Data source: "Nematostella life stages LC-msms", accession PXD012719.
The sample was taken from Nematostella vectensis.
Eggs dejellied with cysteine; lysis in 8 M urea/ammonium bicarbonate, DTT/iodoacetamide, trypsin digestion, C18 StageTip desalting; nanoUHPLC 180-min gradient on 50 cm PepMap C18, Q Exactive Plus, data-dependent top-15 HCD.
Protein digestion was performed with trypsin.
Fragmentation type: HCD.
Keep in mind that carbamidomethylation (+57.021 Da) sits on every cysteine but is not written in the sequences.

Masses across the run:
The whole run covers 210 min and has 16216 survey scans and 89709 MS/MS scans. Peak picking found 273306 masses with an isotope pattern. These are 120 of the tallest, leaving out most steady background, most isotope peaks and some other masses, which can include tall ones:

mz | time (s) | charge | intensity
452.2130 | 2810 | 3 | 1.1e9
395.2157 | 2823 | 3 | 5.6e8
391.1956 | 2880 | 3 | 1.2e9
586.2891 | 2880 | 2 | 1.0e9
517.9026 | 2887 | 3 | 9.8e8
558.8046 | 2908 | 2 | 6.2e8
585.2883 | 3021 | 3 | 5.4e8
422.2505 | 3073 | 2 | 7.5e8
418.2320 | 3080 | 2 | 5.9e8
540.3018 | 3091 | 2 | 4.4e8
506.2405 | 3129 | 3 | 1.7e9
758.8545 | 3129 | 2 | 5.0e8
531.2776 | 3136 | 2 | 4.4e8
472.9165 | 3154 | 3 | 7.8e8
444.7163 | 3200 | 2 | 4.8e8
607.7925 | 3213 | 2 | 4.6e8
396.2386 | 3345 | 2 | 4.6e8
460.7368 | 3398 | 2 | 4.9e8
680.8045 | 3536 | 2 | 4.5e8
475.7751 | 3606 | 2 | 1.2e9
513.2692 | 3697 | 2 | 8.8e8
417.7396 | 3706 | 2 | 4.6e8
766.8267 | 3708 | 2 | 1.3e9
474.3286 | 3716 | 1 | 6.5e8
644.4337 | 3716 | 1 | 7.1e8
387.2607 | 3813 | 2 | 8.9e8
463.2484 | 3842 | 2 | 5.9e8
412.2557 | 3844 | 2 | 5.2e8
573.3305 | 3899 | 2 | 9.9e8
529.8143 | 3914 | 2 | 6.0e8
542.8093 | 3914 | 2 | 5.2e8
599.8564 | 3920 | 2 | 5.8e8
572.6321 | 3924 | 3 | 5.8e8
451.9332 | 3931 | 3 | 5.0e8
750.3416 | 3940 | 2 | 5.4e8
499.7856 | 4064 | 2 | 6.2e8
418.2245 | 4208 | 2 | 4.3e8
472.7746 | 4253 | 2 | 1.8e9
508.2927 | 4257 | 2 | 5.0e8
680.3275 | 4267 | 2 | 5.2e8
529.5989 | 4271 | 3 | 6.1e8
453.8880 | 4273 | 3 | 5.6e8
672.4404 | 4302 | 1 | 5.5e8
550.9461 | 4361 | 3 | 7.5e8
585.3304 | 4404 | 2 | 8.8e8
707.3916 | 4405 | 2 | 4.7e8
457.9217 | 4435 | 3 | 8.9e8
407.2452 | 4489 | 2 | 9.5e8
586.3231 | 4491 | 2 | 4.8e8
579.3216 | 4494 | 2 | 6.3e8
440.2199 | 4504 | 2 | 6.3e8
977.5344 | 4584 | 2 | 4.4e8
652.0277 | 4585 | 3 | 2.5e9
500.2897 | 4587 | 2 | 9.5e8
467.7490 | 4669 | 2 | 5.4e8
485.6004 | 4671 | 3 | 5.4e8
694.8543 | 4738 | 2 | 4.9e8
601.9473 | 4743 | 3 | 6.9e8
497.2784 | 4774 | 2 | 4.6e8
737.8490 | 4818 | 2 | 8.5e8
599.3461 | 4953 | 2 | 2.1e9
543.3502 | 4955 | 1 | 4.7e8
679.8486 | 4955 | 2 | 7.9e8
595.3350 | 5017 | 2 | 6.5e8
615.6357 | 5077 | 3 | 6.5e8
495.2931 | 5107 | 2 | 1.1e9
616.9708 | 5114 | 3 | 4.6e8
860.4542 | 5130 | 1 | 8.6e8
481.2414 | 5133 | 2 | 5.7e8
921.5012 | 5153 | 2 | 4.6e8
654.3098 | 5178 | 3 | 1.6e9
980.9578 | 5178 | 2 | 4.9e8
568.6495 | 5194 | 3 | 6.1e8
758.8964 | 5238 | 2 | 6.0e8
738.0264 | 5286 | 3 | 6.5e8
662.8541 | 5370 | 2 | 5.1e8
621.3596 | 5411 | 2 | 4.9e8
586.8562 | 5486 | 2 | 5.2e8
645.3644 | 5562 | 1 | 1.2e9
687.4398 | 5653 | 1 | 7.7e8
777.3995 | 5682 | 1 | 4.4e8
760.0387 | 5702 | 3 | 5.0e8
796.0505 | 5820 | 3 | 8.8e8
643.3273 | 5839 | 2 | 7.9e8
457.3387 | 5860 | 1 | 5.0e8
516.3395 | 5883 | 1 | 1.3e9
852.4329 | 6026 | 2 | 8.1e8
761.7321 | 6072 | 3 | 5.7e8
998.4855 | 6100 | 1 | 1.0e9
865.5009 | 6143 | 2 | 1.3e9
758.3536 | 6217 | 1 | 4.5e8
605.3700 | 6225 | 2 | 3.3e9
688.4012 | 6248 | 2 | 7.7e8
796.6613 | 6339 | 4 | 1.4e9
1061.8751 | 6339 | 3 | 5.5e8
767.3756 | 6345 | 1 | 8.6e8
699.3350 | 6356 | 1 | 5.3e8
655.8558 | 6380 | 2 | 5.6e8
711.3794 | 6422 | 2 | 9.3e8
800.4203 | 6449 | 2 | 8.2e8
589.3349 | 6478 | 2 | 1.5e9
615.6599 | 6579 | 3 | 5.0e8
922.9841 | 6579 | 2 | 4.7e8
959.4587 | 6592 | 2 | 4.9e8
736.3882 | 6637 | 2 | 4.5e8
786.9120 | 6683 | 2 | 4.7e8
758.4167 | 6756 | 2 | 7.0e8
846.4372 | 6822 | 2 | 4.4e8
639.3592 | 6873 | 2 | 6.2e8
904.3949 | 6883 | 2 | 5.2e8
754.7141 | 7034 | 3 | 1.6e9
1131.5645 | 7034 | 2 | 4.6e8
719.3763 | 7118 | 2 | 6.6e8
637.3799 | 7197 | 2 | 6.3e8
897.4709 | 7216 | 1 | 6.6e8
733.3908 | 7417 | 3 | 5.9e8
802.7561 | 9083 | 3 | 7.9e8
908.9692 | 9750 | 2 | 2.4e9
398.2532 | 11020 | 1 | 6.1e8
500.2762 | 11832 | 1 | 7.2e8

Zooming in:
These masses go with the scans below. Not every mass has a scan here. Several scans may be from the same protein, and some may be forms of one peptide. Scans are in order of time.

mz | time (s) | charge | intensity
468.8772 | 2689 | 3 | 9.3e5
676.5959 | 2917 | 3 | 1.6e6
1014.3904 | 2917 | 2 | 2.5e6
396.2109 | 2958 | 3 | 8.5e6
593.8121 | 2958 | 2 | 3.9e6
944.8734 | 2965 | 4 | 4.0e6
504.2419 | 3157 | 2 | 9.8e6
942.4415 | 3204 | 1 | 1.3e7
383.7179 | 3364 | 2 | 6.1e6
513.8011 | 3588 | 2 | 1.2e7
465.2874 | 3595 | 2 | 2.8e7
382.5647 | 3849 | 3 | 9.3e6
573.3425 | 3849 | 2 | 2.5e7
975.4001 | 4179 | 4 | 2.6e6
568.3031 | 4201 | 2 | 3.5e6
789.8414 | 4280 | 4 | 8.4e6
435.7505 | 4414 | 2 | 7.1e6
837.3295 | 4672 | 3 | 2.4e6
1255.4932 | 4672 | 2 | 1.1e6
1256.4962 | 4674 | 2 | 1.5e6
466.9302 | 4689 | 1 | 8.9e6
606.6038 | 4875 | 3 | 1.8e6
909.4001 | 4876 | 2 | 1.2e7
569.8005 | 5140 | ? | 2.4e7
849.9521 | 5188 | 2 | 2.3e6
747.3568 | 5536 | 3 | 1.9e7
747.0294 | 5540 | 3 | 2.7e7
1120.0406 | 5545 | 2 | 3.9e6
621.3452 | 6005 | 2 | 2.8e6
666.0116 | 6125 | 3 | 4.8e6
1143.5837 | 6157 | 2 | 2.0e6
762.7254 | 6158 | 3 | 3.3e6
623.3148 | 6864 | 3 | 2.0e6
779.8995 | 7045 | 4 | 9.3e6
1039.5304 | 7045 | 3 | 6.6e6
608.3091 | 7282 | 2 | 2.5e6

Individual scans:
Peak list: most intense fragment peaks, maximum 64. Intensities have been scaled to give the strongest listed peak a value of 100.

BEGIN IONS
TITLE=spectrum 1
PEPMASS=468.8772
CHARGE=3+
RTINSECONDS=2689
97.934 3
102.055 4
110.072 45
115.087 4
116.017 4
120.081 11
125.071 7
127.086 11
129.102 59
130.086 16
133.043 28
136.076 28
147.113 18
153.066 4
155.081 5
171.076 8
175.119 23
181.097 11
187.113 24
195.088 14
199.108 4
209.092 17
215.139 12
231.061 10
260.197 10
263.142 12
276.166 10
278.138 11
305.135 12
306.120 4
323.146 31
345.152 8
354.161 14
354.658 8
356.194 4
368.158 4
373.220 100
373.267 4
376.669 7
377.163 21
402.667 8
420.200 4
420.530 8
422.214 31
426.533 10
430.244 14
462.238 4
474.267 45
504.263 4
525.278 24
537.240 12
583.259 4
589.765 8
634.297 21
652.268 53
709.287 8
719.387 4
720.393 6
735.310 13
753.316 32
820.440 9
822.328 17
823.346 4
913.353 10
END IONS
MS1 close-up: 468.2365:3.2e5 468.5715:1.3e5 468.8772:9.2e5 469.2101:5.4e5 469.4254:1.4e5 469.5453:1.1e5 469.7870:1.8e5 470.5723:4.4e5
Candidate: EPGRDDTCTPTR
Est. probability: 0.99
Not ruled out: nothing close
Peak annotations:
a1: 102.06
int. PG-CO: 127.09
C(cam) immonium: 133.04
int. PG: 155.08
y1: 175.12
y3(2+): 187.11
a2: 199.11
b2-H2O: 209.09
int. DD: 231.06
y2: 276.17
y3-NH3: 356.19
y3: 373.22
b7-H2O(2+): 377.16
b4-H2O: 422.21
y4: 474.27
b5-H2O: 537.24
y10(2+): 589.77
y5: 634.30
b6-H2O: 652.27
b7-H2O: 753.32
b8-H2O: 913.35
Probably co-isolated: HGQPYTSKDELK/3 at m/z 468.24, with y1 147.11, b2 195.09, y2 260.20, b3 323.15, b4 420.20, y4 504.26, b5 583.26, y7 820.44

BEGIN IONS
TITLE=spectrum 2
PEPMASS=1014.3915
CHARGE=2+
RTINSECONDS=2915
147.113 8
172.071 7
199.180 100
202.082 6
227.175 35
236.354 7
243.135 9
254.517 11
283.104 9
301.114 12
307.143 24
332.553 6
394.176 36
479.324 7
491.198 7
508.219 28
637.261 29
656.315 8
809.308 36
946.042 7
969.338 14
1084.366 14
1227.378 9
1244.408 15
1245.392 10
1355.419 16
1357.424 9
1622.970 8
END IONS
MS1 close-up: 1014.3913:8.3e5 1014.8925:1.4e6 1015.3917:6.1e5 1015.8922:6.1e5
Candidate: IIEGNEQCDCGDENSCK
Est. probability: 0.99
Not ruled out: nothing close
Peak annotations:
y1: 147.11
int. GN: 172.07
a2: 199.18
int. NS: 202.08
b2: 227.18
int. IE: 243.14
int. EGN-H2O: 283.10
int. EGN: 301.11
y2: 307.14
y3: 394.18
y4-NH3: 491.20
y4: 508.22
y5: 637.26
y7: 809.31
y8: 969.34
y9: 1084.37
y10-NH3: 1227.38
y10: 1244.41
y11-NH3: 1355.42

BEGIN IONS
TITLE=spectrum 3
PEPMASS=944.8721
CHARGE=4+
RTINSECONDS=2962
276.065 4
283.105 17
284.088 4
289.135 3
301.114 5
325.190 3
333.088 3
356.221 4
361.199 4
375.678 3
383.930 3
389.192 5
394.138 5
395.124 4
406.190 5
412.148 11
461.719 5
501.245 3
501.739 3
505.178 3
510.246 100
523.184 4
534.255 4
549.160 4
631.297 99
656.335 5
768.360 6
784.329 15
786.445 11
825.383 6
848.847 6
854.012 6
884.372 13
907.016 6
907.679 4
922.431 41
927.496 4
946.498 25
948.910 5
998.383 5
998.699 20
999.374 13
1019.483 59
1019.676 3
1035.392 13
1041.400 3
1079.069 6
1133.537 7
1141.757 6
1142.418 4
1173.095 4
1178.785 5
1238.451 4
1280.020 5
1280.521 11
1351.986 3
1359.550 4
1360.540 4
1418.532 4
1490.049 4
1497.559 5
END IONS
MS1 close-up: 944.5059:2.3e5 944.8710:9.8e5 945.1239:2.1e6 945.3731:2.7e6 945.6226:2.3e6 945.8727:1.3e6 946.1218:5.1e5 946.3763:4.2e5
Candidate: IIEGNEQCDCGDENSCKAEGGCCNPPGHPQACR
Est. probability: 0.90
Not ruled out: nothing close
Peak annotations:
int. CD: 276.07
int. EGN-H2O: 283.11
int. CK: 289.14
int. EGN: 301.11
int. DCG: 333.09
b3: 356.22
y3: 406.19
y8(2+): 461.72
y9-NH3(2+): 501.74
y9(2+): 510.25
y4: 534.26
y5: 631.30
b6: 656.34
y6: 768.36
y14(2+): 784.33
y7: 825.38
y15(2+): 848.85
y16(2+): 884.37
y8: 922.43
y26(3+): 998.38
y9: 1019.48
y10: 1133.54
y24(2+): 1359.55

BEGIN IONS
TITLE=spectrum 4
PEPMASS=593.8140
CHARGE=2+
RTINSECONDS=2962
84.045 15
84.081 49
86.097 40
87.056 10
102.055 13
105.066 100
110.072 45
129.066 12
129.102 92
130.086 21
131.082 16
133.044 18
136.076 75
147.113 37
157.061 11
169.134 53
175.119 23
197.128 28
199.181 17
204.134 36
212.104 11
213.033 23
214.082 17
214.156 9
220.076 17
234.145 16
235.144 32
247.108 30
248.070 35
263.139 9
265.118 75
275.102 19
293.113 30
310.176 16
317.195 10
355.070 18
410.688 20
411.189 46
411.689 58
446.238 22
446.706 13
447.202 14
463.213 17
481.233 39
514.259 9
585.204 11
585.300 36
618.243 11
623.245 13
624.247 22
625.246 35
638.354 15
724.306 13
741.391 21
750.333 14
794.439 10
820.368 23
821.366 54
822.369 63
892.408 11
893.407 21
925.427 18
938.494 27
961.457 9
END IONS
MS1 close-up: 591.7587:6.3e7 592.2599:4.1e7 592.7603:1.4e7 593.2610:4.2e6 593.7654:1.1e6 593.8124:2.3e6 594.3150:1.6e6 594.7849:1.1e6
Candidate: NREILDEAAR
Est. probability: 0.90
Not ruled out: nothing close
Peak annotations:
E-H2O immonium: 84.05
L/I immonium: 86.10
a1: 87.06
E immonium: 102.06
y1: 175.12
y3: 317.20
y4: 446.24
precursor-NH3(2+): 585.30
b6: 741.39

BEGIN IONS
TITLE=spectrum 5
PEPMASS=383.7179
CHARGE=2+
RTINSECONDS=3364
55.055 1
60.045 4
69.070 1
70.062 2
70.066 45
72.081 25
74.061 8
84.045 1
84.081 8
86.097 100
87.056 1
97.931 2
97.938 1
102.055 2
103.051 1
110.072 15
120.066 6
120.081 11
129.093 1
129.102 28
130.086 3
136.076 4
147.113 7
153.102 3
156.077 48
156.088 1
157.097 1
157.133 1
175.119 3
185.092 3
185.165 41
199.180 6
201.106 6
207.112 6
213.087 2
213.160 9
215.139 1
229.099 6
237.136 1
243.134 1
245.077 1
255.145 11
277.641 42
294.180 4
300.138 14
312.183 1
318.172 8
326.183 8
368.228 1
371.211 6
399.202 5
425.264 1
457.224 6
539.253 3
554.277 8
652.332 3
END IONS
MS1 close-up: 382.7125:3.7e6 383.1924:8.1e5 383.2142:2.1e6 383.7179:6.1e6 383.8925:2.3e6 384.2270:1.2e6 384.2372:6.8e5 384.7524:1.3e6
Candidate: LVPMAVH
Est. probability: 0.95
Not ruled out: nothing close
Peak annotations:
P immonium: 70.07
V immonium: 72.08
L/I immonium: 86.10
H immonium: 110.07
y1: 156.08
a2: 185.17
int. PM-CO: 201.11
b2: 213.16
int. PM: 229.10
y2-H2O: 237.14
y2: 255.15
y5(2+): 277.64
int. PMA: 300.14
y3: 326.18
y4: 457.22
y5: 554.28

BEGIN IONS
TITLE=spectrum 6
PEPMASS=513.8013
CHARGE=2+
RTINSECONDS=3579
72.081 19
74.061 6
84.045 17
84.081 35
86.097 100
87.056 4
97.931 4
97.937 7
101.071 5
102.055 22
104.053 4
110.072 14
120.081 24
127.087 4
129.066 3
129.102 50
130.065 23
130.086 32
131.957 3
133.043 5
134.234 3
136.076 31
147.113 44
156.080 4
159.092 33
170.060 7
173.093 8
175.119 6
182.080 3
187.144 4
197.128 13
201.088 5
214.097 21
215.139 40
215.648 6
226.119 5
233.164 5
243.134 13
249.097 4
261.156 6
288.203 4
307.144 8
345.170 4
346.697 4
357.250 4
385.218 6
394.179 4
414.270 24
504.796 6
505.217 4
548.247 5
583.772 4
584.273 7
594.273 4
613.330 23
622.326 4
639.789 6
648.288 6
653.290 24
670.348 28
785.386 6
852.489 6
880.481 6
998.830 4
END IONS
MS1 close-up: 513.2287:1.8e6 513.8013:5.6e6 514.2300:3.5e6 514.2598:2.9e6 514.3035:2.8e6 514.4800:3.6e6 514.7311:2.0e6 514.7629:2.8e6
Candidate: RLDLDGPLK
Est. probability: 0.50
Not ruled out: nothing close
Peak annotations:
K-NH3 immonium: 84.08
L/I immonium: 86.10
y1-H2O: 129.10
y1-NH3: 130.09
y1: 147.11
y3: 357.25
b3: 385.22
y4: 414.27
precursor-H2O(2+): 504.80
b5: 613.33
b6: 670.35
y8-H2O: 852.49
b8: 880.48

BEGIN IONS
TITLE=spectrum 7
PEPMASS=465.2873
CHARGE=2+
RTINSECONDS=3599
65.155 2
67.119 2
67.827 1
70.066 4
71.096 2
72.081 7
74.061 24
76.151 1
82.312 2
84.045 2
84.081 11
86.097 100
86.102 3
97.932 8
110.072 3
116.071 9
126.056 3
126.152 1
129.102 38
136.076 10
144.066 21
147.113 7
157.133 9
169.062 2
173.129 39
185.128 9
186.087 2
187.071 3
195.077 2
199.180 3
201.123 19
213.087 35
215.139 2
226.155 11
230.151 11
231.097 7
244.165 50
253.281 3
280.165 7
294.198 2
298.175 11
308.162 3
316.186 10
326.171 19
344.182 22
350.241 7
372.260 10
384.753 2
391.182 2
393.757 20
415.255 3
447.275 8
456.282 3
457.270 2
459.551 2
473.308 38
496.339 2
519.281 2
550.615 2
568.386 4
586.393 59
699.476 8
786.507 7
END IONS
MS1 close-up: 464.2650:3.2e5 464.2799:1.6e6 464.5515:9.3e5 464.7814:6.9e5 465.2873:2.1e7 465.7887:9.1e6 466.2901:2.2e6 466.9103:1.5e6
Candidate: [Acetyl]-TSLLTKPK
Est. probability: 0.99
Not ruled out: nothing close
Peak annotations:
P immonium: 70.07
T immonium: 74.06
K-NH3 immonium: 84.08
L/I immonium: 86.10
a1: 116.07
y1-H2O: 129.10
b1: 144.07
y1: 147.11
int. SL-CO: 173.13
int. SL: 201.12
b2-H2O: 213.09
int. LT: 215.14
y2-H2O: 226.16
int. TK: 230.15
b2: 231.10
y2: 244.17
a3: 316.19
b3-H2O: 326.17
b3: 344.18
y6(2+): 350.24
y3: 372.26
y7-H2O(2+): 384.75
y7(2+): 393.76
int. SLLT: 415.26
precursor-H2O(2+): 456.28
b4: 457.27
y4: 473.31
y5-H2O: 568.39
y5: 586.39
y6: 699.48
y7: 786.51

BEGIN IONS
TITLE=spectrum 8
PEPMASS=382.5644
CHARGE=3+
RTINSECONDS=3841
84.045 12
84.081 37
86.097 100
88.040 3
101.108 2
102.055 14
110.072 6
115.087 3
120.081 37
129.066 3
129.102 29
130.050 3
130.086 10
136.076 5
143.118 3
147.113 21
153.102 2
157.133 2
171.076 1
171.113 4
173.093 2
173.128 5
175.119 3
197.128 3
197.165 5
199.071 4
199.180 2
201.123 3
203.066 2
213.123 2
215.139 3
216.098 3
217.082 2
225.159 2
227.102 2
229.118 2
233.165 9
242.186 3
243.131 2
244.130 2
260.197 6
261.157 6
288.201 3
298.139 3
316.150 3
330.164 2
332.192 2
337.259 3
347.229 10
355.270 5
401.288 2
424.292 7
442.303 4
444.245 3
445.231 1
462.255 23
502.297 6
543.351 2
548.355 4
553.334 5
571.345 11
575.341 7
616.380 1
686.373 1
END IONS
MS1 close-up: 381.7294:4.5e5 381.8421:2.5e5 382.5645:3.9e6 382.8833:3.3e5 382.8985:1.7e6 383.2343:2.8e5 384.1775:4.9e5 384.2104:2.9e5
Candidate: KLLSEIDSIK
Est. probability: 0.99
Not ruled out: nothing close
Peak annotations:
E-H2O immonium: 84.05
K-NH3 immonium: 84.08
L/I immonium: 86.10
D immonium: 88.04
a1: 101.11
E immonium: 102.06
y1-H2O: 129.10
y1-NH3: 130.09
y1: 147.11
int. LS-CO: 173.13
int. SE-H2O: 199.07
int. LS: 201.12
int. DS: 203.07
int. SE: 217.08
b2-NH3: 225.16
int. ID: 229.12
b2: 242.19
y2: 260.20
int. IDS-H2O: 298.14
int. IDS: 316.15
int. LSE: 330.16
b3-H2O: 337.26
y3: 347.23
b3: 355.27
b4-H2O: 424.29
b4: 442.30
y4-H2O: 444.25
y4-NH3: 445.23
y4: 462.26
a5: 543.35
b5-H2O: 553.33
b5: 571.35
y5: 575.34
y6-H2O: 686.37

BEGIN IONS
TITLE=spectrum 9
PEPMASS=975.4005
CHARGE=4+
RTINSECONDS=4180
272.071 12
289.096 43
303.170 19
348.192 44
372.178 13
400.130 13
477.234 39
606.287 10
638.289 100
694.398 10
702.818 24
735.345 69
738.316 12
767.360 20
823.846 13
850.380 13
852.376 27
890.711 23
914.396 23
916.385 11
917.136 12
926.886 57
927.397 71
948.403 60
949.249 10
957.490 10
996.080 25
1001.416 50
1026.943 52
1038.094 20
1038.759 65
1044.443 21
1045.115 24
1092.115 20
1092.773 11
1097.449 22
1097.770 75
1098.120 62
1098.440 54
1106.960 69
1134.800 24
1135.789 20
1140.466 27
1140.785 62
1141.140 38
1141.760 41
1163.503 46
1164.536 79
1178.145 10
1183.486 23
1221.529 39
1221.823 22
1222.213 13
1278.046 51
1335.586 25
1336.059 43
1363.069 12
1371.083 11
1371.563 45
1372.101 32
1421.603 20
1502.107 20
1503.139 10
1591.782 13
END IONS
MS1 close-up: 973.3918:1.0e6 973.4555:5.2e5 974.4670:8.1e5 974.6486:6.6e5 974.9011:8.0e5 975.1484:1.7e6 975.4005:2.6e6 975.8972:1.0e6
Candidate: YALEECQCTADNDLCTVCCKEPGRDDTCTPTR as its M+3 isotope
Est. probability: 0.90
Not ruled out: nothing close
Peak annotations:
int. CQ: 289.10
b3: 348.19
int. LEE: 372.18
b4: 477.23
b5: 606.29
y11(2+): 638.29
y12(2+): 702.82
y6: 735.35
y18(3+): 738.32
y7: 850.38
y21(3+): 852.38
y22(3+): 890.71
y23(3+): 914.40
y15(2+): 926.89
y25(3+): 1001.42
y17(2+): 1026.94
y27(3+): 1097.45
y18-NH3(2+): 1098.44
y18(2+): 1106.96
y28(3+): 1140.47
y19(2+): 1163.50
y29(3+): 1183.49
y21(2+): 1278.05
y22(2+): 1335.59
y23(2+): 1371.08
y24(2+): 1421.60

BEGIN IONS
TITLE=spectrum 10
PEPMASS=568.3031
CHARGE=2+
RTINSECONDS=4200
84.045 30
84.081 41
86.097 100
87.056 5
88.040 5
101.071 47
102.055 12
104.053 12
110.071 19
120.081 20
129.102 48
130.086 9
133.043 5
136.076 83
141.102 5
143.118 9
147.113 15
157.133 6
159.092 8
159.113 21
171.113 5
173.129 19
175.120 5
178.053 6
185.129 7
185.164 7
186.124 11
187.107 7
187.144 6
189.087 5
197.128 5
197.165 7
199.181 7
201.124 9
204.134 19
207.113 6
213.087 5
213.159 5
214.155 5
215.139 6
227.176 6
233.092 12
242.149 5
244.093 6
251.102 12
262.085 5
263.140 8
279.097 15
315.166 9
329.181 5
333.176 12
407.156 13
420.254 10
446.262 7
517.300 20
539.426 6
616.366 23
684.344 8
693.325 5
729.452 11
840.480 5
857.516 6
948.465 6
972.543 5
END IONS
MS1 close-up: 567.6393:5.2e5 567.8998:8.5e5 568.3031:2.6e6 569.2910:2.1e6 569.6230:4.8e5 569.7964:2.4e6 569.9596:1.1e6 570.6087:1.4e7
Candidate: YDQLVAIEGK
Est. probability: 0.99
Not ruled out: nothing close
Peak annotations:
E-H2O immonium: 84.05
K-NH3 immonium: 84.08
L/I immonium: 86.10
D immonium: 88.04
Q immonium: 101.07
E immonium: 102.06
y1-H2O: 129.10
y1-NH3: 130.09
Y immonium: 136.08
int. VA-CO: 143.12
y1: 147.11
int. AI-CO: 157.13
int. VA: 171.11
int. AI: 185.13
int. LV-CO: 185.16
y2-H2O: 186.12
y2-NH3: 187.11
y2: 204.13
int. LV: 213.16
int. QL-CO: 214.16
int. QL: 242.15
int. DQ: 244.09
a2: 251.10
b2: 279.10
y3-H2O: 315.17
y3: 333.18
b3: 407.16
y8-H2O(2+): 420.25
y4: 446.26
y5: 517.30
y6: 616.37
y7: 729.45
y8-NH3: 840.48
y8: 857.52
y9: 972.54

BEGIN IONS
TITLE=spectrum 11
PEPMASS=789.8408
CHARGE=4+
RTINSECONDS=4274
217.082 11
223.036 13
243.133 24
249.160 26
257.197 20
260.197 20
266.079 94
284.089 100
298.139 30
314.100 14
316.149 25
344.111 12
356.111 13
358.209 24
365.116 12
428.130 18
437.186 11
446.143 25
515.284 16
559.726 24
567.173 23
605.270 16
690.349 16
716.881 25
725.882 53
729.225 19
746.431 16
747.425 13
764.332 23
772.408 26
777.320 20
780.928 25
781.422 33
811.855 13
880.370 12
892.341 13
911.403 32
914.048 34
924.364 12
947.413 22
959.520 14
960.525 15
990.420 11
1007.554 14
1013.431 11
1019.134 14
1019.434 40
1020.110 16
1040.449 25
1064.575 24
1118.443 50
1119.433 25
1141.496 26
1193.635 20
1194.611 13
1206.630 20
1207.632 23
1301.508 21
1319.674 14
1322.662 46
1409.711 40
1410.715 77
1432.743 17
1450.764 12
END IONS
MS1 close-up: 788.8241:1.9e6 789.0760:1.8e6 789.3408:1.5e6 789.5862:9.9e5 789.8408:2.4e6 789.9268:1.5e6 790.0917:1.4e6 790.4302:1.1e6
Candidate: VSEVTFAHELGHGFGSEHDPEDGDCSPGGK as its M+2 isotope
Est. probability: 0.90
Not ruled out: nothing close
Peak annotations:
b3-H2O: 298.14
b3: 316.15
y4: 358.21
y11(2+): 559.73
y6: 605.27
y8: 777.32
y25(3+): 880.37
y9: 892.34
y26(3+): 914.05
y18(2+): 924.36
y11: 1118.44

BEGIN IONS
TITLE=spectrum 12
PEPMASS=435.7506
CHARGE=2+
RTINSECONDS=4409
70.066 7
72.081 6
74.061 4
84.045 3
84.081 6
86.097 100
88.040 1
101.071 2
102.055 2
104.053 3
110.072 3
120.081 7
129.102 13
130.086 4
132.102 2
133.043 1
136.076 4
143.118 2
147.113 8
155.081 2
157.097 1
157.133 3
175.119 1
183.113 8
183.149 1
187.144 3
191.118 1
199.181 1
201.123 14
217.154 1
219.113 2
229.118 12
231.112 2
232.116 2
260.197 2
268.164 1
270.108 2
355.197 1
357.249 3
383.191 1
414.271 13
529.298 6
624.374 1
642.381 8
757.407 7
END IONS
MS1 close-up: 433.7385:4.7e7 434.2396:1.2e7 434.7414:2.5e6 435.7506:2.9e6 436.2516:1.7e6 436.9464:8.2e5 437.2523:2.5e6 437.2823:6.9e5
Candidate: LDLDGPLK
Est. probability: 0.99
Not ruled out: nothing close
Peak annotations:
P immonium: 70.07
K-NH3 immonium: 84.08
L/I immonium: 86.10
D immonium: 88.04
y1-H2O: 129.10
y1-NH3: 130.09
y1: 147.11
int. GP: 155.08
a2: 201.12
b2: 229.12
y2: 260.20
int. GPL: 268.16
int. DGP: 270.11
y3: 357.25
int. LDGP: 383.19
y4: 414.27
y5: 529.30
y6-H2O: 624.37
y6: 642.38
y7: 757.41

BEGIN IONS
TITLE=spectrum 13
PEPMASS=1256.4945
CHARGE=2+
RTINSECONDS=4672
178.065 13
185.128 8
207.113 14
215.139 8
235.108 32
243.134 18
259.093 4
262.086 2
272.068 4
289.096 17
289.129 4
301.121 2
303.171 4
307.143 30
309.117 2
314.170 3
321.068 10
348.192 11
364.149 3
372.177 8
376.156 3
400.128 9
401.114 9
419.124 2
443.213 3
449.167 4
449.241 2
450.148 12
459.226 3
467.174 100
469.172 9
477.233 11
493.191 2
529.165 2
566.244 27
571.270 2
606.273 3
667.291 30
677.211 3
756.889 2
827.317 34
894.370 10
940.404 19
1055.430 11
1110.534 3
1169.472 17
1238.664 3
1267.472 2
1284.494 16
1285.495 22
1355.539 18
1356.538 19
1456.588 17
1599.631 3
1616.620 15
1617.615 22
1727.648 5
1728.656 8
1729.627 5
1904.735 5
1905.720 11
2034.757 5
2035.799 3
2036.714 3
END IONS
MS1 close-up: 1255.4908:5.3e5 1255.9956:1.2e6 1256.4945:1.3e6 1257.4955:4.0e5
Candidate: YALEECQCTADNDLCTVCCK as its M+2 isotope
Est. probability: 0.99
Not ruled out: nothing close
Peak annotations:
int. AL: 185.13
a2: 207.11
int. LE-CO: 215.14
b2: 235.11
int. LE: 243.13
int. EE: 259.09
int. CT: 262.09
int. CQ: 289.10
y2: 307.14
int. ALE: 314.17
int. CC: 321.07
b3: 348.19
int. LEE: 372.18
int. EEC-H2O: 401.11
int. EEC: 419.12
int. ALEE: 443.21
y3-H2O: 449.17
a4: 449.24
y3-NH3: 450.15
b4-H2O: 459.23
y3: 467.17
b4: 477.23
y4: 566.24
b5: 606.27
y5: 667.29
y6: 827.32
b7: 894.37
y7: 940.40
y8: 1055.43
y9: 1169.47
y10-NH3: 1267.47
y10: 1284.49
y10 iso1: 1285.50
y11: 1355.54
y11 iso1: 1356.54
y12: 1456.59
y13: 1616.62
y13 iso1: 1617.62
y14-NH3: 1727.65
y14-NH3 iso1: 1728.66

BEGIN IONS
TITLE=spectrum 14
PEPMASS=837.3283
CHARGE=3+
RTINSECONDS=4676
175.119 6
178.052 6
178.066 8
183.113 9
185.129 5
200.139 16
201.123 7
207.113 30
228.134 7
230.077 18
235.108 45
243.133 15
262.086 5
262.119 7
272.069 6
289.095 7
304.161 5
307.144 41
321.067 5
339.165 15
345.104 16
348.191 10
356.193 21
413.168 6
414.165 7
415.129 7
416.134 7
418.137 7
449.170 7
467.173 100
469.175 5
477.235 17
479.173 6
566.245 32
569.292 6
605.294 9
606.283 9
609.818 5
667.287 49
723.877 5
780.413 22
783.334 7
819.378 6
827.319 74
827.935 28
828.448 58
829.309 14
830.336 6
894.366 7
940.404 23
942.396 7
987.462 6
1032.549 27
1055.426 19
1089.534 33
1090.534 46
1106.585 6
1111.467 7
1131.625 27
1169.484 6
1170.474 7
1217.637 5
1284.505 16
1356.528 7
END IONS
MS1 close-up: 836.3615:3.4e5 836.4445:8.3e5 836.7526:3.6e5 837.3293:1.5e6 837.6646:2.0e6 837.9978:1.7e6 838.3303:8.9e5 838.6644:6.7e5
Candidate: YALEECQCTADNDLCTVCCK
Est. probability: 0.99
Not ruled out: nothing close
Peak annotations:
int. TV-H2O: 183.11
int. AL: 185.13
int. TV: 201.12
a2: 207.11
int. DN: 230.08
b2: 235.11
int. LE: 243.13
int. CT: 262.09
int. CQ: 289.10
y2: 307.14
int. CC: 321.07
int. DND: 345.10
b3: 348.19
y6(2+): 414.17
int. ECQ: 418.14
y3: 467.17
b4: 477.24
y4: 566.25
b5: 606.28
y5: 667.29
y6: 827.32
b7: 894.37
y7: 940.40
y8: 1055.43
y9: 1169.48
y10: 1284.51

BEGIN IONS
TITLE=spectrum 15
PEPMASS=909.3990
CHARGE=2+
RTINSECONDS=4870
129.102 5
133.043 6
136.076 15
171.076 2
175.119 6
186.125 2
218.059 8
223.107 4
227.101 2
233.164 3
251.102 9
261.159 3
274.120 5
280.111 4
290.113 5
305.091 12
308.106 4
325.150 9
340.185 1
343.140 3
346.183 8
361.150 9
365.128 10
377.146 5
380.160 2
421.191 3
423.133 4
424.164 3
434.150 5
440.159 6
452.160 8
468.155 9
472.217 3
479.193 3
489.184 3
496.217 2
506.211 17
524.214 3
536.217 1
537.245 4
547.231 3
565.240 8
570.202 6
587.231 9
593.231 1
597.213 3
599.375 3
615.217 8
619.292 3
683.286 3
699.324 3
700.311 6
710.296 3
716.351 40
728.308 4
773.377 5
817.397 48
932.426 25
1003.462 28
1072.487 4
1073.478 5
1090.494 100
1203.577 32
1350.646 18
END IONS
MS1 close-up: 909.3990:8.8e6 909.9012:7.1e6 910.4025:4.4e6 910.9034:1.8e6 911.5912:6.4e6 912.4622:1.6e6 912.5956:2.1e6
Candidate: YSGCFISADTPICGNR
Est. probability: 0.99
Not ruled out: nothing close
Peak annotations:
C(cam) immonium: 133.04
Y immonium: 136.08
y1: 175.12
int. GC: 218.06
a2: 223.11
int. FI-CO: 233.16
b2: 251.10
int. FI: 261.16
int. IC: 274.12
int. CF-CO: 280.11
b3-H2O: 290.11
int. SGC: 305.09
int. CF: 308.11
y3: 346.18
int. GCF: 365.13
int. CFI: 421.19
a4: 440.16
int. SGCF: 452.16
b4: 468.16
y4-NH3: 489.18
y4: 506.21
a5: 587.23
b5-H2O: 597.21
b5: 615.22
y5: 619.29
y6-NH3: 699.32
a6: 700.31
b6-H2O: 710.30
y6: 716.35
b6: 728.31
y7: 817.40
y8: 932.43
y9: 1003.46
y10-H2O: 1072.49
y10: 1090.49
y11: 1203.58
y12: 1350.65

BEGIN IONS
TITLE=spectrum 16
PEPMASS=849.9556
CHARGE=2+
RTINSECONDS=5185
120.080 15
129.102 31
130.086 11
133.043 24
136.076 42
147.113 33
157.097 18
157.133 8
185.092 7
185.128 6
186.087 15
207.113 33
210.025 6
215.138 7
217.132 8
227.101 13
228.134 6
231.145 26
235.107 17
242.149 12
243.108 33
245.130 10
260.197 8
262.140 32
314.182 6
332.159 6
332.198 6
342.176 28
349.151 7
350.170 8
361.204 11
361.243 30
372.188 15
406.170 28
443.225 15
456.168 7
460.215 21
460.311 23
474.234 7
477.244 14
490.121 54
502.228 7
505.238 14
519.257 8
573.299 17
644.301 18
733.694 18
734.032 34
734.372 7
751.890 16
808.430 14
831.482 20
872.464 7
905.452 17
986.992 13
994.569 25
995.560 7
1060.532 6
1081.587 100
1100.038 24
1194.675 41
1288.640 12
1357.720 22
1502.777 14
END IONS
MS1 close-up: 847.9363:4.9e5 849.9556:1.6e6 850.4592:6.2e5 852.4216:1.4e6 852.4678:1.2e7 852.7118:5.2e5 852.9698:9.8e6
Candidate: VGGQYISYNTGVVTLK
Est. probability: 0.99
Not ruled out: nothing close
Peak annotations:
a2: 129.10
y1-NH3: 130.09
Y immonium: 136.08
y1: 147.11
b2: 157.10
int. GGQ: 243.11
y2: 260.20
a4: 314.18
b4: 342.18
int. GQY: 349.15
y3: 361.24
int. NTGV: 372.19
int. GGQY: 406.17
y4: 460.31
a5: 477.24
b5: 505.24
y8: 831.48
y9: 994.57
y10: 1081.59
y11: 1194.68
y12: 1357.72

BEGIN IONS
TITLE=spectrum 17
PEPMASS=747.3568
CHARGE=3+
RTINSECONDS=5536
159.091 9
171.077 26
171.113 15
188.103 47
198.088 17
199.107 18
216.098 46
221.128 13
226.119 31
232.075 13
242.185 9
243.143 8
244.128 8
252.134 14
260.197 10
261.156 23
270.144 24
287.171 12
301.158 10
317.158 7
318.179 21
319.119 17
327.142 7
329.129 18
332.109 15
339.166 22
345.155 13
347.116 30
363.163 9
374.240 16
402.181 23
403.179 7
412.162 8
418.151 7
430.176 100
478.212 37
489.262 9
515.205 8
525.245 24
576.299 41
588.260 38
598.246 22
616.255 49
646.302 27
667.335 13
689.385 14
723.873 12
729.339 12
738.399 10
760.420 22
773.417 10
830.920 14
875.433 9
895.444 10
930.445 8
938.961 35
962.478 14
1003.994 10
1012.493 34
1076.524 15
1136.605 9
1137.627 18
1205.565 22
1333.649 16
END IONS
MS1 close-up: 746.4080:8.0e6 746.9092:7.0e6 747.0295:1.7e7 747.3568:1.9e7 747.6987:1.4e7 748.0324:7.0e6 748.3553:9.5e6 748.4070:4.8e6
Candidate: NTFSEDVLKENSDAISDLNK as its M+1 isotope
Est. probability: 0.90
Not ruled out: nothing close
Peak annotations:
a2: 188.10
b2-H2O: 198.09
b2: 216.10
y2-H2O: 243.14
y2-NH3: 244.13
y2: 261.16
int. SED: 332.11
b3-H2O: 345.16
b3: 363.16
y3: 374.24
y4: 489.26
y5: 576.30
y12(2+): 667.34
y6: 689.39
y13(2+): 723.87
y7: 760.42
y14(2+): 773.42
y15(2+): 830.92
y16(2+): 895.44
y17-NH3(2+): 930.45
y17(2+): 938.96
y9: 962.48
y18(2+): 1012.49
y10: 1076.52
y11: 1205.57
y12: 1333.65

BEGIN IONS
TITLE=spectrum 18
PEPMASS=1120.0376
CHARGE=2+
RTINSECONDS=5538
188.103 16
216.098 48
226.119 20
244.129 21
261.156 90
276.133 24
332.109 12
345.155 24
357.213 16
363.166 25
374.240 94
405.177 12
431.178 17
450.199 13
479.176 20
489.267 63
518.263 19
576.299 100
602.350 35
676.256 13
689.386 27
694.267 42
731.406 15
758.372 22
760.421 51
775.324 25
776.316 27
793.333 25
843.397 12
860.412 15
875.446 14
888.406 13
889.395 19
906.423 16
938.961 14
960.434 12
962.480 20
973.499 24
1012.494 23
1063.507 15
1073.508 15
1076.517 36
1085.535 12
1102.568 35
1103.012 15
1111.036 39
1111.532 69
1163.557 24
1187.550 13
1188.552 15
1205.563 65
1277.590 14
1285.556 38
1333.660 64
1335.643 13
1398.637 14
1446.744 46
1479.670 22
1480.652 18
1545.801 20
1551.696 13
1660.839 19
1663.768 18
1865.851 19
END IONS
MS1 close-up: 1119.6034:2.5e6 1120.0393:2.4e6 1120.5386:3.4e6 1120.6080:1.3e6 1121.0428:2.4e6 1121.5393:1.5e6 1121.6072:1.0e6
Candidate: NTFSEDVLKENSDAISDLNK
Est. probability: 0.99
Not ruled out: nothing close
Peak annotations:
a2: 188.10
b2: 216.10
y2-NH3: 244.13
y2: 261.16
int. SED: 332.11
b3-H2O: 345.16
y3-NH3: 357.21
b3: 363.17
y3: 374.24
int. SEDV: 431.18
b4: 450.20
int. FSED: 479.18
y4: 489.27
y5: 576.30
b6-H2O: 676.26
y6: 689.39
b6: 694.27
y7: 760.42
b7-H2O: 775.32
b7-NH3: 776.32
b7: 793.33
y8: 875.45
b8-H2O: 888.41
b8-NH3: 889.40
b8: 906.42
y17(2+): 938.96
y9: 962.48
y18(2+): 1012.49
y10: 1076.52
precursor-H2O(2+): 1111.04
precursor-NH3(2+): 1111.53
b10: 1163.56
y11-H2O: 1187.55
y11-H2O iso1: 1188.55
y11: 1205.56
b11: 1277.59
y12: 1333.66
y13: 1446.74
b13: 1479.67
y14: 1545.80
y15: 1660.84
b15: 1663.77
b17: 1865.85

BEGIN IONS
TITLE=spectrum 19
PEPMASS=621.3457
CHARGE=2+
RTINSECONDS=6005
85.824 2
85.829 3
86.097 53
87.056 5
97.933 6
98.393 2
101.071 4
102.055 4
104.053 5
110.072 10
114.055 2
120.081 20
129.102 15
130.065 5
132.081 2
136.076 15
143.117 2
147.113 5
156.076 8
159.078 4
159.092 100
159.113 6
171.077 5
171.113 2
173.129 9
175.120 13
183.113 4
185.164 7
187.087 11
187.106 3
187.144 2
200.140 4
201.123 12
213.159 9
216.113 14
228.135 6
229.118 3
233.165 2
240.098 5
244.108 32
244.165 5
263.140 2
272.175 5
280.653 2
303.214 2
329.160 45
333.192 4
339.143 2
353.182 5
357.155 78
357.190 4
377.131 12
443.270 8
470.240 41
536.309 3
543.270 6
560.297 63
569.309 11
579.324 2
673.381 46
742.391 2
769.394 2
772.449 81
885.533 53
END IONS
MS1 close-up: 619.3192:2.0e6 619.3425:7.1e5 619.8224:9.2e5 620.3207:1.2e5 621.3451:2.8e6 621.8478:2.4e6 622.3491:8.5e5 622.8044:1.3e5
Candidate: [Acetyl]-AGWIVIPCKR
Est. probability: 0.99
Not ruled out: nothing close
Peak annotations:
L/I immonium: 86.10
b1: 114.06
W immonium: 159.09
b2: 171.08
y1: 175.12
int. IV-CO: 185.16
int. IV: 213.16
int. GW-CO: 216.11
int. GW: 244.11
y2: 303.21
a3: 329.16
b3-H2O: 339.14
b3: 357.16
int. GWI: 357.19
y7(2+): 443.27
b4: 470.24
y8(2+): 536.31
y4-NH3: 543.27
y4: 560.30
b5: 569.31
y5: 673.38
y6: 772.45
y7: 885.53

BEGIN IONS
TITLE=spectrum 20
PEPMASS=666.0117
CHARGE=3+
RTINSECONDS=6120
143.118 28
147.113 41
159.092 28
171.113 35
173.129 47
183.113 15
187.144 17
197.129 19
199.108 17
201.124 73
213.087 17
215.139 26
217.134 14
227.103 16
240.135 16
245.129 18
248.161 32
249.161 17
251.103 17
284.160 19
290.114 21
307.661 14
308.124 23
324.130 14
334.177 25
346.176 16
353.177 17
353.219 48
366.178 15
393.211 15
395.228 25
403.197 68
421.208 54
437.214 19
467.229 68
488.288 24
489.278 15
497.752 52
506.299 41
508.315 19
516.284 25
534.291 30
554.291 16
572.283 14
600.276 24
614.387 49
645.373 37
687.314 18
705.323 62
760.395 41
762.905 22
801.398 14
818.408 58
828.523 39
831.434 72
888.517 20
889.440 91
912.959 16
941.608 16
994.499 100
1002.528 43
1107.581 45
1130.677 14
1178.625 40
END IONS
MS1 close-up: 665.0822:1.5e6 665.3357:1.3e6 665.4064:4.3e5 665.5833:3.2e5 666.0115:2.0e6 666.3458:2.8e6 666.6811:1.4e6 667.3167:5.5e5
Candidate: KLDSCTLALYADHLFTK
Est. probability: 0.99
Not ruled out: nothing close
Peak annotations:
y1: 147.11
int. TL-CO: 187.14
int. TL-H2O: 197.13
int. TL: 215.14
y2: 248.16
int. ADH: 324.13
int. DHL: 366.18
y3: 395.23
int. ADHL: 437.21
y8(2+): 497.75
y4: 508.32
y9(2+): 554.29
y5: 645.37
b6-H2O: 687.31
b6: 705.32
y6: 760.40
b14(2+): 801.40
b7: 818.41
y7: 831.43
b8: 889.44
y8: 994.50
b9: 1002.53
y9: 1107.58
y10: 1178.63

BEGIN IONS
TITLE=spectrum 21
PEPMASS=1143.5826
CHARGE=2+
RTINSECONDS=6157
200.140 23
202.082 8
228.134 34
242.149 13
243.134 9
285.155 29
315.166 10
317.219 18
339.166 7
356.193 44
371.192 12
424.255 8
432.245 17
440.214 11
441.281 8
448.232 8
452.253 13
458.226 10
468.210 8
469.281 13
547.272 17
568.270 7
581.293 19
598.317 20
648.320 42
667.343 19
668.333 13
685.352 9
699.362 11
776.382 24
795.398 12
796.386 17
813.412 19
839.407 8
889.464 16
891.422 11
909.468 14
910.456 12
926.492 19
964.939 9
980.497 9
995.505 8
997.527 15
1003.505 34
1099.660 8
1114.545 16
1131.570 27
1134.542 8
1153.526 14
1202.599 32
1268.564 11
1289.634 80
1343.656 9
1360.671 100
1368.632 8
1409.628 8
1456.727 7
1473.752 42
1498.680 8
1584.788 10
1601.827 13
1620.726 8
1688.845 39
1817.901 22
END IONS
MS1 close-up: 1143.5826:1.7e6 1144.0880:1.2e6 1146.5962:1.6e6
Candidate: NIGALESQIASAQNLQTDDGLK
Est. probability: 0.99
Not ruled out: nothing close
Peak annotations:
a2: 200.14
b2: 228.13
int. QI: 242.15
int. LE: 243.13
b3: 285.16
y3: 317.22
b4-NH3: 339.17
b4: 356.19
int. GALE: 371.19
y4: 432.25
a5: 441.28
b5-NH3: 452.25
int. LESQ: 458.23
b5: 469.28
y5: 547.27
b6-NH3: 581.29
b6: 598.32
y6: 648.32
b7-H2O: 667.34
b7: 685.35
y7: 776.38
b8-H2O: 795.40
b8-NH3: 796.39
b8: 813.41
y8: 889.46
b9-NH3: 909.47
b9: 926.49
b10-NH3: 980.50
b10: 997.53
y9: 1003.51
y10-NH3: 1114.55
y10: 1131.57
y11: 1202.60
y12: 1289.63
y13-NH3: 1343.66
y13: 1360.67
y14-NH3: 1456.73
y14: 1473.75
y15-NH3: 1584.79
y15: 1601.83
y16: 1688.85
y17: 1817.90

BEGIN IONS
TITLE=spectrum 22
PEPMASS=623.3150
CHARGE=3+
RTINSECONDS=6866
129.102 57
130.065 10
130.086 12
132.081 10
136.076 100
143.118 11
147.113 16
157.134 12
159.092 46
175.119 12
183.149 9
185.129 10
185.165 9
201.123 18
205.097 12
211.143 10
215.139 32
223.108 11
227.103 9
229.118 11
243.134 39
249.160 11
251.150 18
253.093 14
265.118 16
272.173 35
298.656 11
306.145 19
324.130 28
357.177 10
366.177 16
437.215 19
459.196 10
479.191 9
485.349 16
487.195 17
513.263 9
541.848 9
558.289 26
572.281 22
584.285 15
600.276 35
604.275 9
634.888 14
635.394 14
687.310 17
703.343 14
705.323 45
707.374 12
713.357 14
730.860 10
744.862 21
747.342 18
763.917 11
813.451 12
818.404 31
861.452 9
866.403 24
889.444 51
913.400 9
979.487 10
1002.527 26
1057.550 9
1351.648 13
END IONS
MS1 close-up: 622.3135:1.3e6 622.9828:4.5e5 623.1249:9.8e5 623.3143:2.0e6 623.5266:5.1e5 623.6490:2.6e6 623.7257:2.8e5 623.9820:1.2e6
Relative to scan 20, the neutral mass is about 128.09 Da lighter. The peaks in common include scan 20's b6, b7, b8 and b9. Moved by the same mass: that scan's y7 to 703.34 (y6 here), y8 to 866.40 (y7 here), y9 to 979.49 (y8 here).
Candidate: KLDSCTLALYADHLFT
Est. probability: 0.99
Not ruled out: nothing close
Peak annotations:
Y immonium: 136.08
int. ADH: 324.13
int. DHL: 366.18
int. ADHL: 437.22
int. YADH: 487.20
b5: 604.28
b6-H2O: 687.31
y6: 703.34
b6: 705.32
b13(2+): 744.86
b7: 818.40
a8: 861.45
y7: 866.40
b8: 889.44
y8: 979.49
b9: 1002.53
b12: 1351.65

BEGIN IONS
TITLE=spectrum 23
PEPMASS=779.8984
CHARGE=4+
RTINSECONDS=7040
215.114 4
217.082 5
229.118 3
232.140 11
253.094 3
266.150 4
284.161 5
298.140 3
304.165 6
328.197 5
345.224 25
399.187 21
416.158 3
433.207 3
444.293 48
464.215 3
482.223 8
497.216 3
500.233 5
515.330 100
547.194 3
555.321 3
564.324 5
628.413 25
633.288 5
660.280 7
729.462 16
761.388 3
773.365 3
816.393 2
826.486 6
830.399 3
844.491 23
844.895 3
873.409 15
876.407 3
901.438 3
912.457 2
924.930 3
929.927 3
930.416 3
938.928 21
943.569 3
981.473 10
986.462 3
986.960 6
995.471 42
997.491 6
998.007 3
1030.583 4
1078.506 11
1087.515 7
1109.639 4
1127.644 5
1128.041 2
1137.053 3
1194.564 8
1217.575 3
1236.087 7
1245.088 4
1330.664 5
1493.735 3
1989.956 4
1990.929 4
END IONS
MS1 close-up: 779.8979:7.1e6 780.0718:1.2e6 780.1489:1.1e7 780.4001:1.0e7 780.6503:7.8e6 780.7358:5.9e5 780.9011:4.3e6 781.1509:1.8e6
Candidate: GFVEAEKDNNLIYHDMIPSVDTLAVIGR
Est. probability: 0.99
Not ruled out: nothing close
Peak annotations:
y2-NH3: 215.11
int. DT: 217.08
int. VE: 229.12
y2: 232.14
int. HD: 253.09
int. PSV-H2O: 266.15
int. PSV: 284.16
b3: 304.17
y3-NH3: 328.20
y3: 345.22
int. PSVD: 399.19
int. YHD: 416.16
b4: 433.21
y4: 444.29
int. HDMI: 497.22
int. PSVDT: 500.23
y5: 515.33
int. YHDM: 547.19
y11-H2O(2+): 555.32
y11(2+): 564.32
y6: 628.41
b6: 633.29
y7: 729.46
b7: 761.39
y8-H2O: 826.49
b22(3+): 830.40
y8: 844.49
b15(2+): 873.41
b8: 876.41
b16-H2O(2+): 929.93
b16-NH3(2+): 930.42
b16(2+): 938.93
b17-H2O(2+): 986.46
b17-NH3(2+): 986.96
b17(2+): 995.47
y10: 1030.58
b19-H2O(2+): 1078.51
b19(2+): 1087.52
y11-H2O: 1109.64
y11: 1127.64
b20-H2O(2+): 1128.04
b20(2+): 1137.05
b21(2+): 1194.56
b11: 1217.58
b22-H2O(2+): 1236.09
b22(2+): 1245.09
b12: 1330.66
b13: 1493.74

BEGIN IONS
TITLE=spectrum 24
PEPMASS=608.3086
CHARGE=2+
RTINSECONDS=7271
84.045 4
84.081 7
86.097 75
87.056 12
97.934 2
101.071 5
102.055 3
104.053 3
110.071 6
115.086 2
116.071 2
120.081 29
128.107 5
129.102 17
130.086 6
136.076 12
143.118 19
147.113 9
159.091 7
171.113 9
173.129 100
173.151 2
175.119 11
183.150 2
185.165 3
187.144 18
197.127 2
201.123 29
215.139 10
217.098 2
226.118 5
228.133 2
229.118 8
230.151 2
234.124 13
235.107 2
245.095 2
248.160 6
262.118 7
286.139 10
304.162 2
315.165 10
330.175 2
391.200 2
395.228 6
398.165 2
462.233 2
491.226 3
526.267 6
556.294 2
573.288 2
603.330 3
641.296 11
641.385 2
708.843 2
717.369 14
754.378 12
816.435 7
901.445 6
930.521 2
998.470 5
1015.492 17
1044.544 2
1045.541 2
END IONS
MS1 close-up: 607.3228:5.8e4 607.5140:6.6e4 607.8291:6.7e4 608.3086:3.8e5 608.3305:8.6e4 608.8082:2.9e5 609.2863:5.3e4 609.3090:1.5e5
Candidate: SINFIDMFTK
Est. probability: 0.99
Not ruled out: nothing close
Peak annotations:
K-NH3 immonium: 84.08
L/I immonium: 86.10
N immonium: 87.06
M immonium: 104.05
F immonium: 120.08
y1-H2O: 129.10
y1-NH3: 130.09
y1: 147.11
a2: 173.13
b2: 201.12
int. IN: 228.13
int. ID: 229.12
y2-H2O: 230.15
int. NF-CO: 234.12
y2: 248.16
int. NF: 262.12
b3: 315.17
y3: 395.23
b4: 462.23
y4: 526.27
y5: 641.30
y6: 754.38
y7: 901.45
y8-NH3: 998.47
y8: 1015.49

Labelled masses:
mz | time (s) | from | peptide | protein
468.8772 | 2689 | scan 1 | EPGRDDTCTPTR | ADAM10 endopeptidase (A7SZR7)
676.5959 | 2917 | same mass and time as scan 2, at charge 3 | IIEGNEQCDCGDENSCK | ADAM10 endopeptidase (A7SZR7)
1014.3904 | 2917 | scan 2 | IIEGNEQCDCGDENSCK | ADAM10 endopeptidase (A7SZR7)
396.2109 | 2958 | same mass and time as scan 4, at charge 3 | NREILDEAAR | BRO1 domain-containing protein (A7RRP2)
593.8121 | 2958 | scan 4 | NREILDEAAR | BRO1 domain-containing protein (A7RRP2)
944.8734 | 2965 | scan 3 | IIEGNEQCDCGDENSCKAEGGCCNPPGHPQACR | ADAM10 endopeptidase (A7SZR7)
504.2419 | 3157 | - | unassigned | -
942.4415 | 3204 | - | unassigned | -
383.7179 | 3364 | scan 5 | LVPMAVH | BRO1 domain-containing protein (A7RRP2)
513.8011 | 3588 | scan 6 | RLDLDGPLK (uncertain) | ADAM10 endopeptidase (A7SZR7), if the peptide is right
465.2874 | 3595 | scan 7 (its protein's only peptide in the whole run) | [Acetyl]-TSLLTKPK | Small nuclear ribonucleoprotein Sm D2 (A7SSP8) (rests on one peptide)
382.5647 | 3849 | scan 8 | KLLSEIDSIK | BRO1 domain-containing protein (A7RRP2)
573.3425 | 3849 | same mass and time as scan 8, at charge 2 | KLLSEIDSIK | BRO1 domain-containing protein (A7RRP2)
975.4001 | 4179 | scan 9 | YALEECQCTADNDLCTVCCKEPGRDDTCTPTR as its M+3 isotope | ADAM10 endopeptidase (A7SZR7)
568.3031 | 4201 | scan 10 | YDQLVAIEGK | BRO1 domain-containing protein (A7RRP2)
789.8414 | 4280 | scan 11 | VSEVTFAHELGHGFGSEHDPEDGDCSPGGK as its M+2 isotope | ADAM10 endopeptidase (A7SZR7)
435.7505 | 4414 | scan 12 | LDLDGPLK | ADAM10 endopeptidase (A7SZR7)
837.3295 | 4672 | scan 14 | YALEECQCTADNDLCTVCCK | ADAM10 endopeptidase (A7SZR7)
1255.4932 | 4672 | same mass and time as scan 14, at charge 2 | YALEECQCTADNDLCTVCCK | ADAM10 endopeptidase (A7SZR7)
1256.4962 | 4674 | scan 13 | YALEECQCTADNDLCTVCCK as its M+2 isotope | ADAM10 endopeptidase (A7SZR7)
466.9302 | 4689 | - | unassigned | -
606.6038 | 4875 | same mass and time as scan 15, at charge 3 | YSGCFISADTPICGNR | ADAM10 endopeptidase (A7SZR7)
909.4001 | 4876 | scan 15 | YSGCFISADTPICGNR | ADAM10 endopeptidase (A7SZR7)
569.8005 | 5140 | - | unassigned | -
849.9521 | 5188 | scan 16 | VGGQYISYNTGVVTLK | ADAM10 endopeptidase (A7SZR7)
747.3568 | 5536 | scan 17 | NTFSEDVLKENSDAISDLNK as its M+1 isotope | BRO1 domain-containing protein (A7RRP2)
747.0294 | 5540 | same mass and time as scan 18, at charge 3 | NTFSEDVLKENSDAISDLNK | BRO1 domain-containing protein (A7RRP2)
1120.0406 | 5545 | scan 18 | NTFSEDVLKENSDAISDLNK | BRO1 domain-containing protein (A7RRP2)
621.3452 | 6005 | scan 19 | [Acetyl]-AGWIVIPCKR | BRO1 domain-containing protein (A7RRP2)
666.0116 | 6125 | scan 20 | KLDSCTLALYADHLFTK | ADAM10 endopeptidase (A7SZR7)
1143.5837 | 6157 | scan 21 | NIGALESQIASAQNLQTDDGLK | BRO1 domain-containing protein (A7RRP2)
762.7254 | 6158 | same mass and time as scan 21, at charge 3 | NIGALESQIASAQNLQTDDGLK | BRO1 domain-containing protein (A7RRP2)
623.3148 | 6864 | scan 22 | KLDSCTLALYADHLFT | ADAM10 endopeptidase (A7SZR7)
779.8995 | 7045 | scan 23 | GFVEAEKDNNLIYHDMIPSVDTLAVIGR | BRO1 domain-containing protein (A7RRP2)
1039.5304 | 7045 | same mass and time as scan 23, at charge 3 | GFVEAEKDNNLIYHDMIPSVDTLAVIGR | BRO1 domain-containing protein (A7RRP2)
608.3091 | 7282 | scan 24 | SINFIDMFTK | BRO1 domain-containing protein (A7RRP2)

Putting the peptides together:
- Scans 1, 2, 3, 9, 11, 12, 13, 14, 15, 16, 20 and 22: 11 peptides of ADAM10 endopeptidase (NEMVEDRAFT_v1g175837, A7SZR7). These scans cover residues 192-208, 326-341, 351-380, 422-470, 549-580 and 616-623 of its 719 residues. Scan 6 may belong here too.
- Scans 4, 5, 8, 10, 17, 18, 19, 21, 23 and 24: 9 peptides of BRO1 domain-containing protein (NEMVEDRAFT_v1g181204, A7RRP2). These scans cover residues 2-11, 27-46, 70-79, 123-144, 307-334, 348-364, 447-456 and 555-564 of its 851 residues.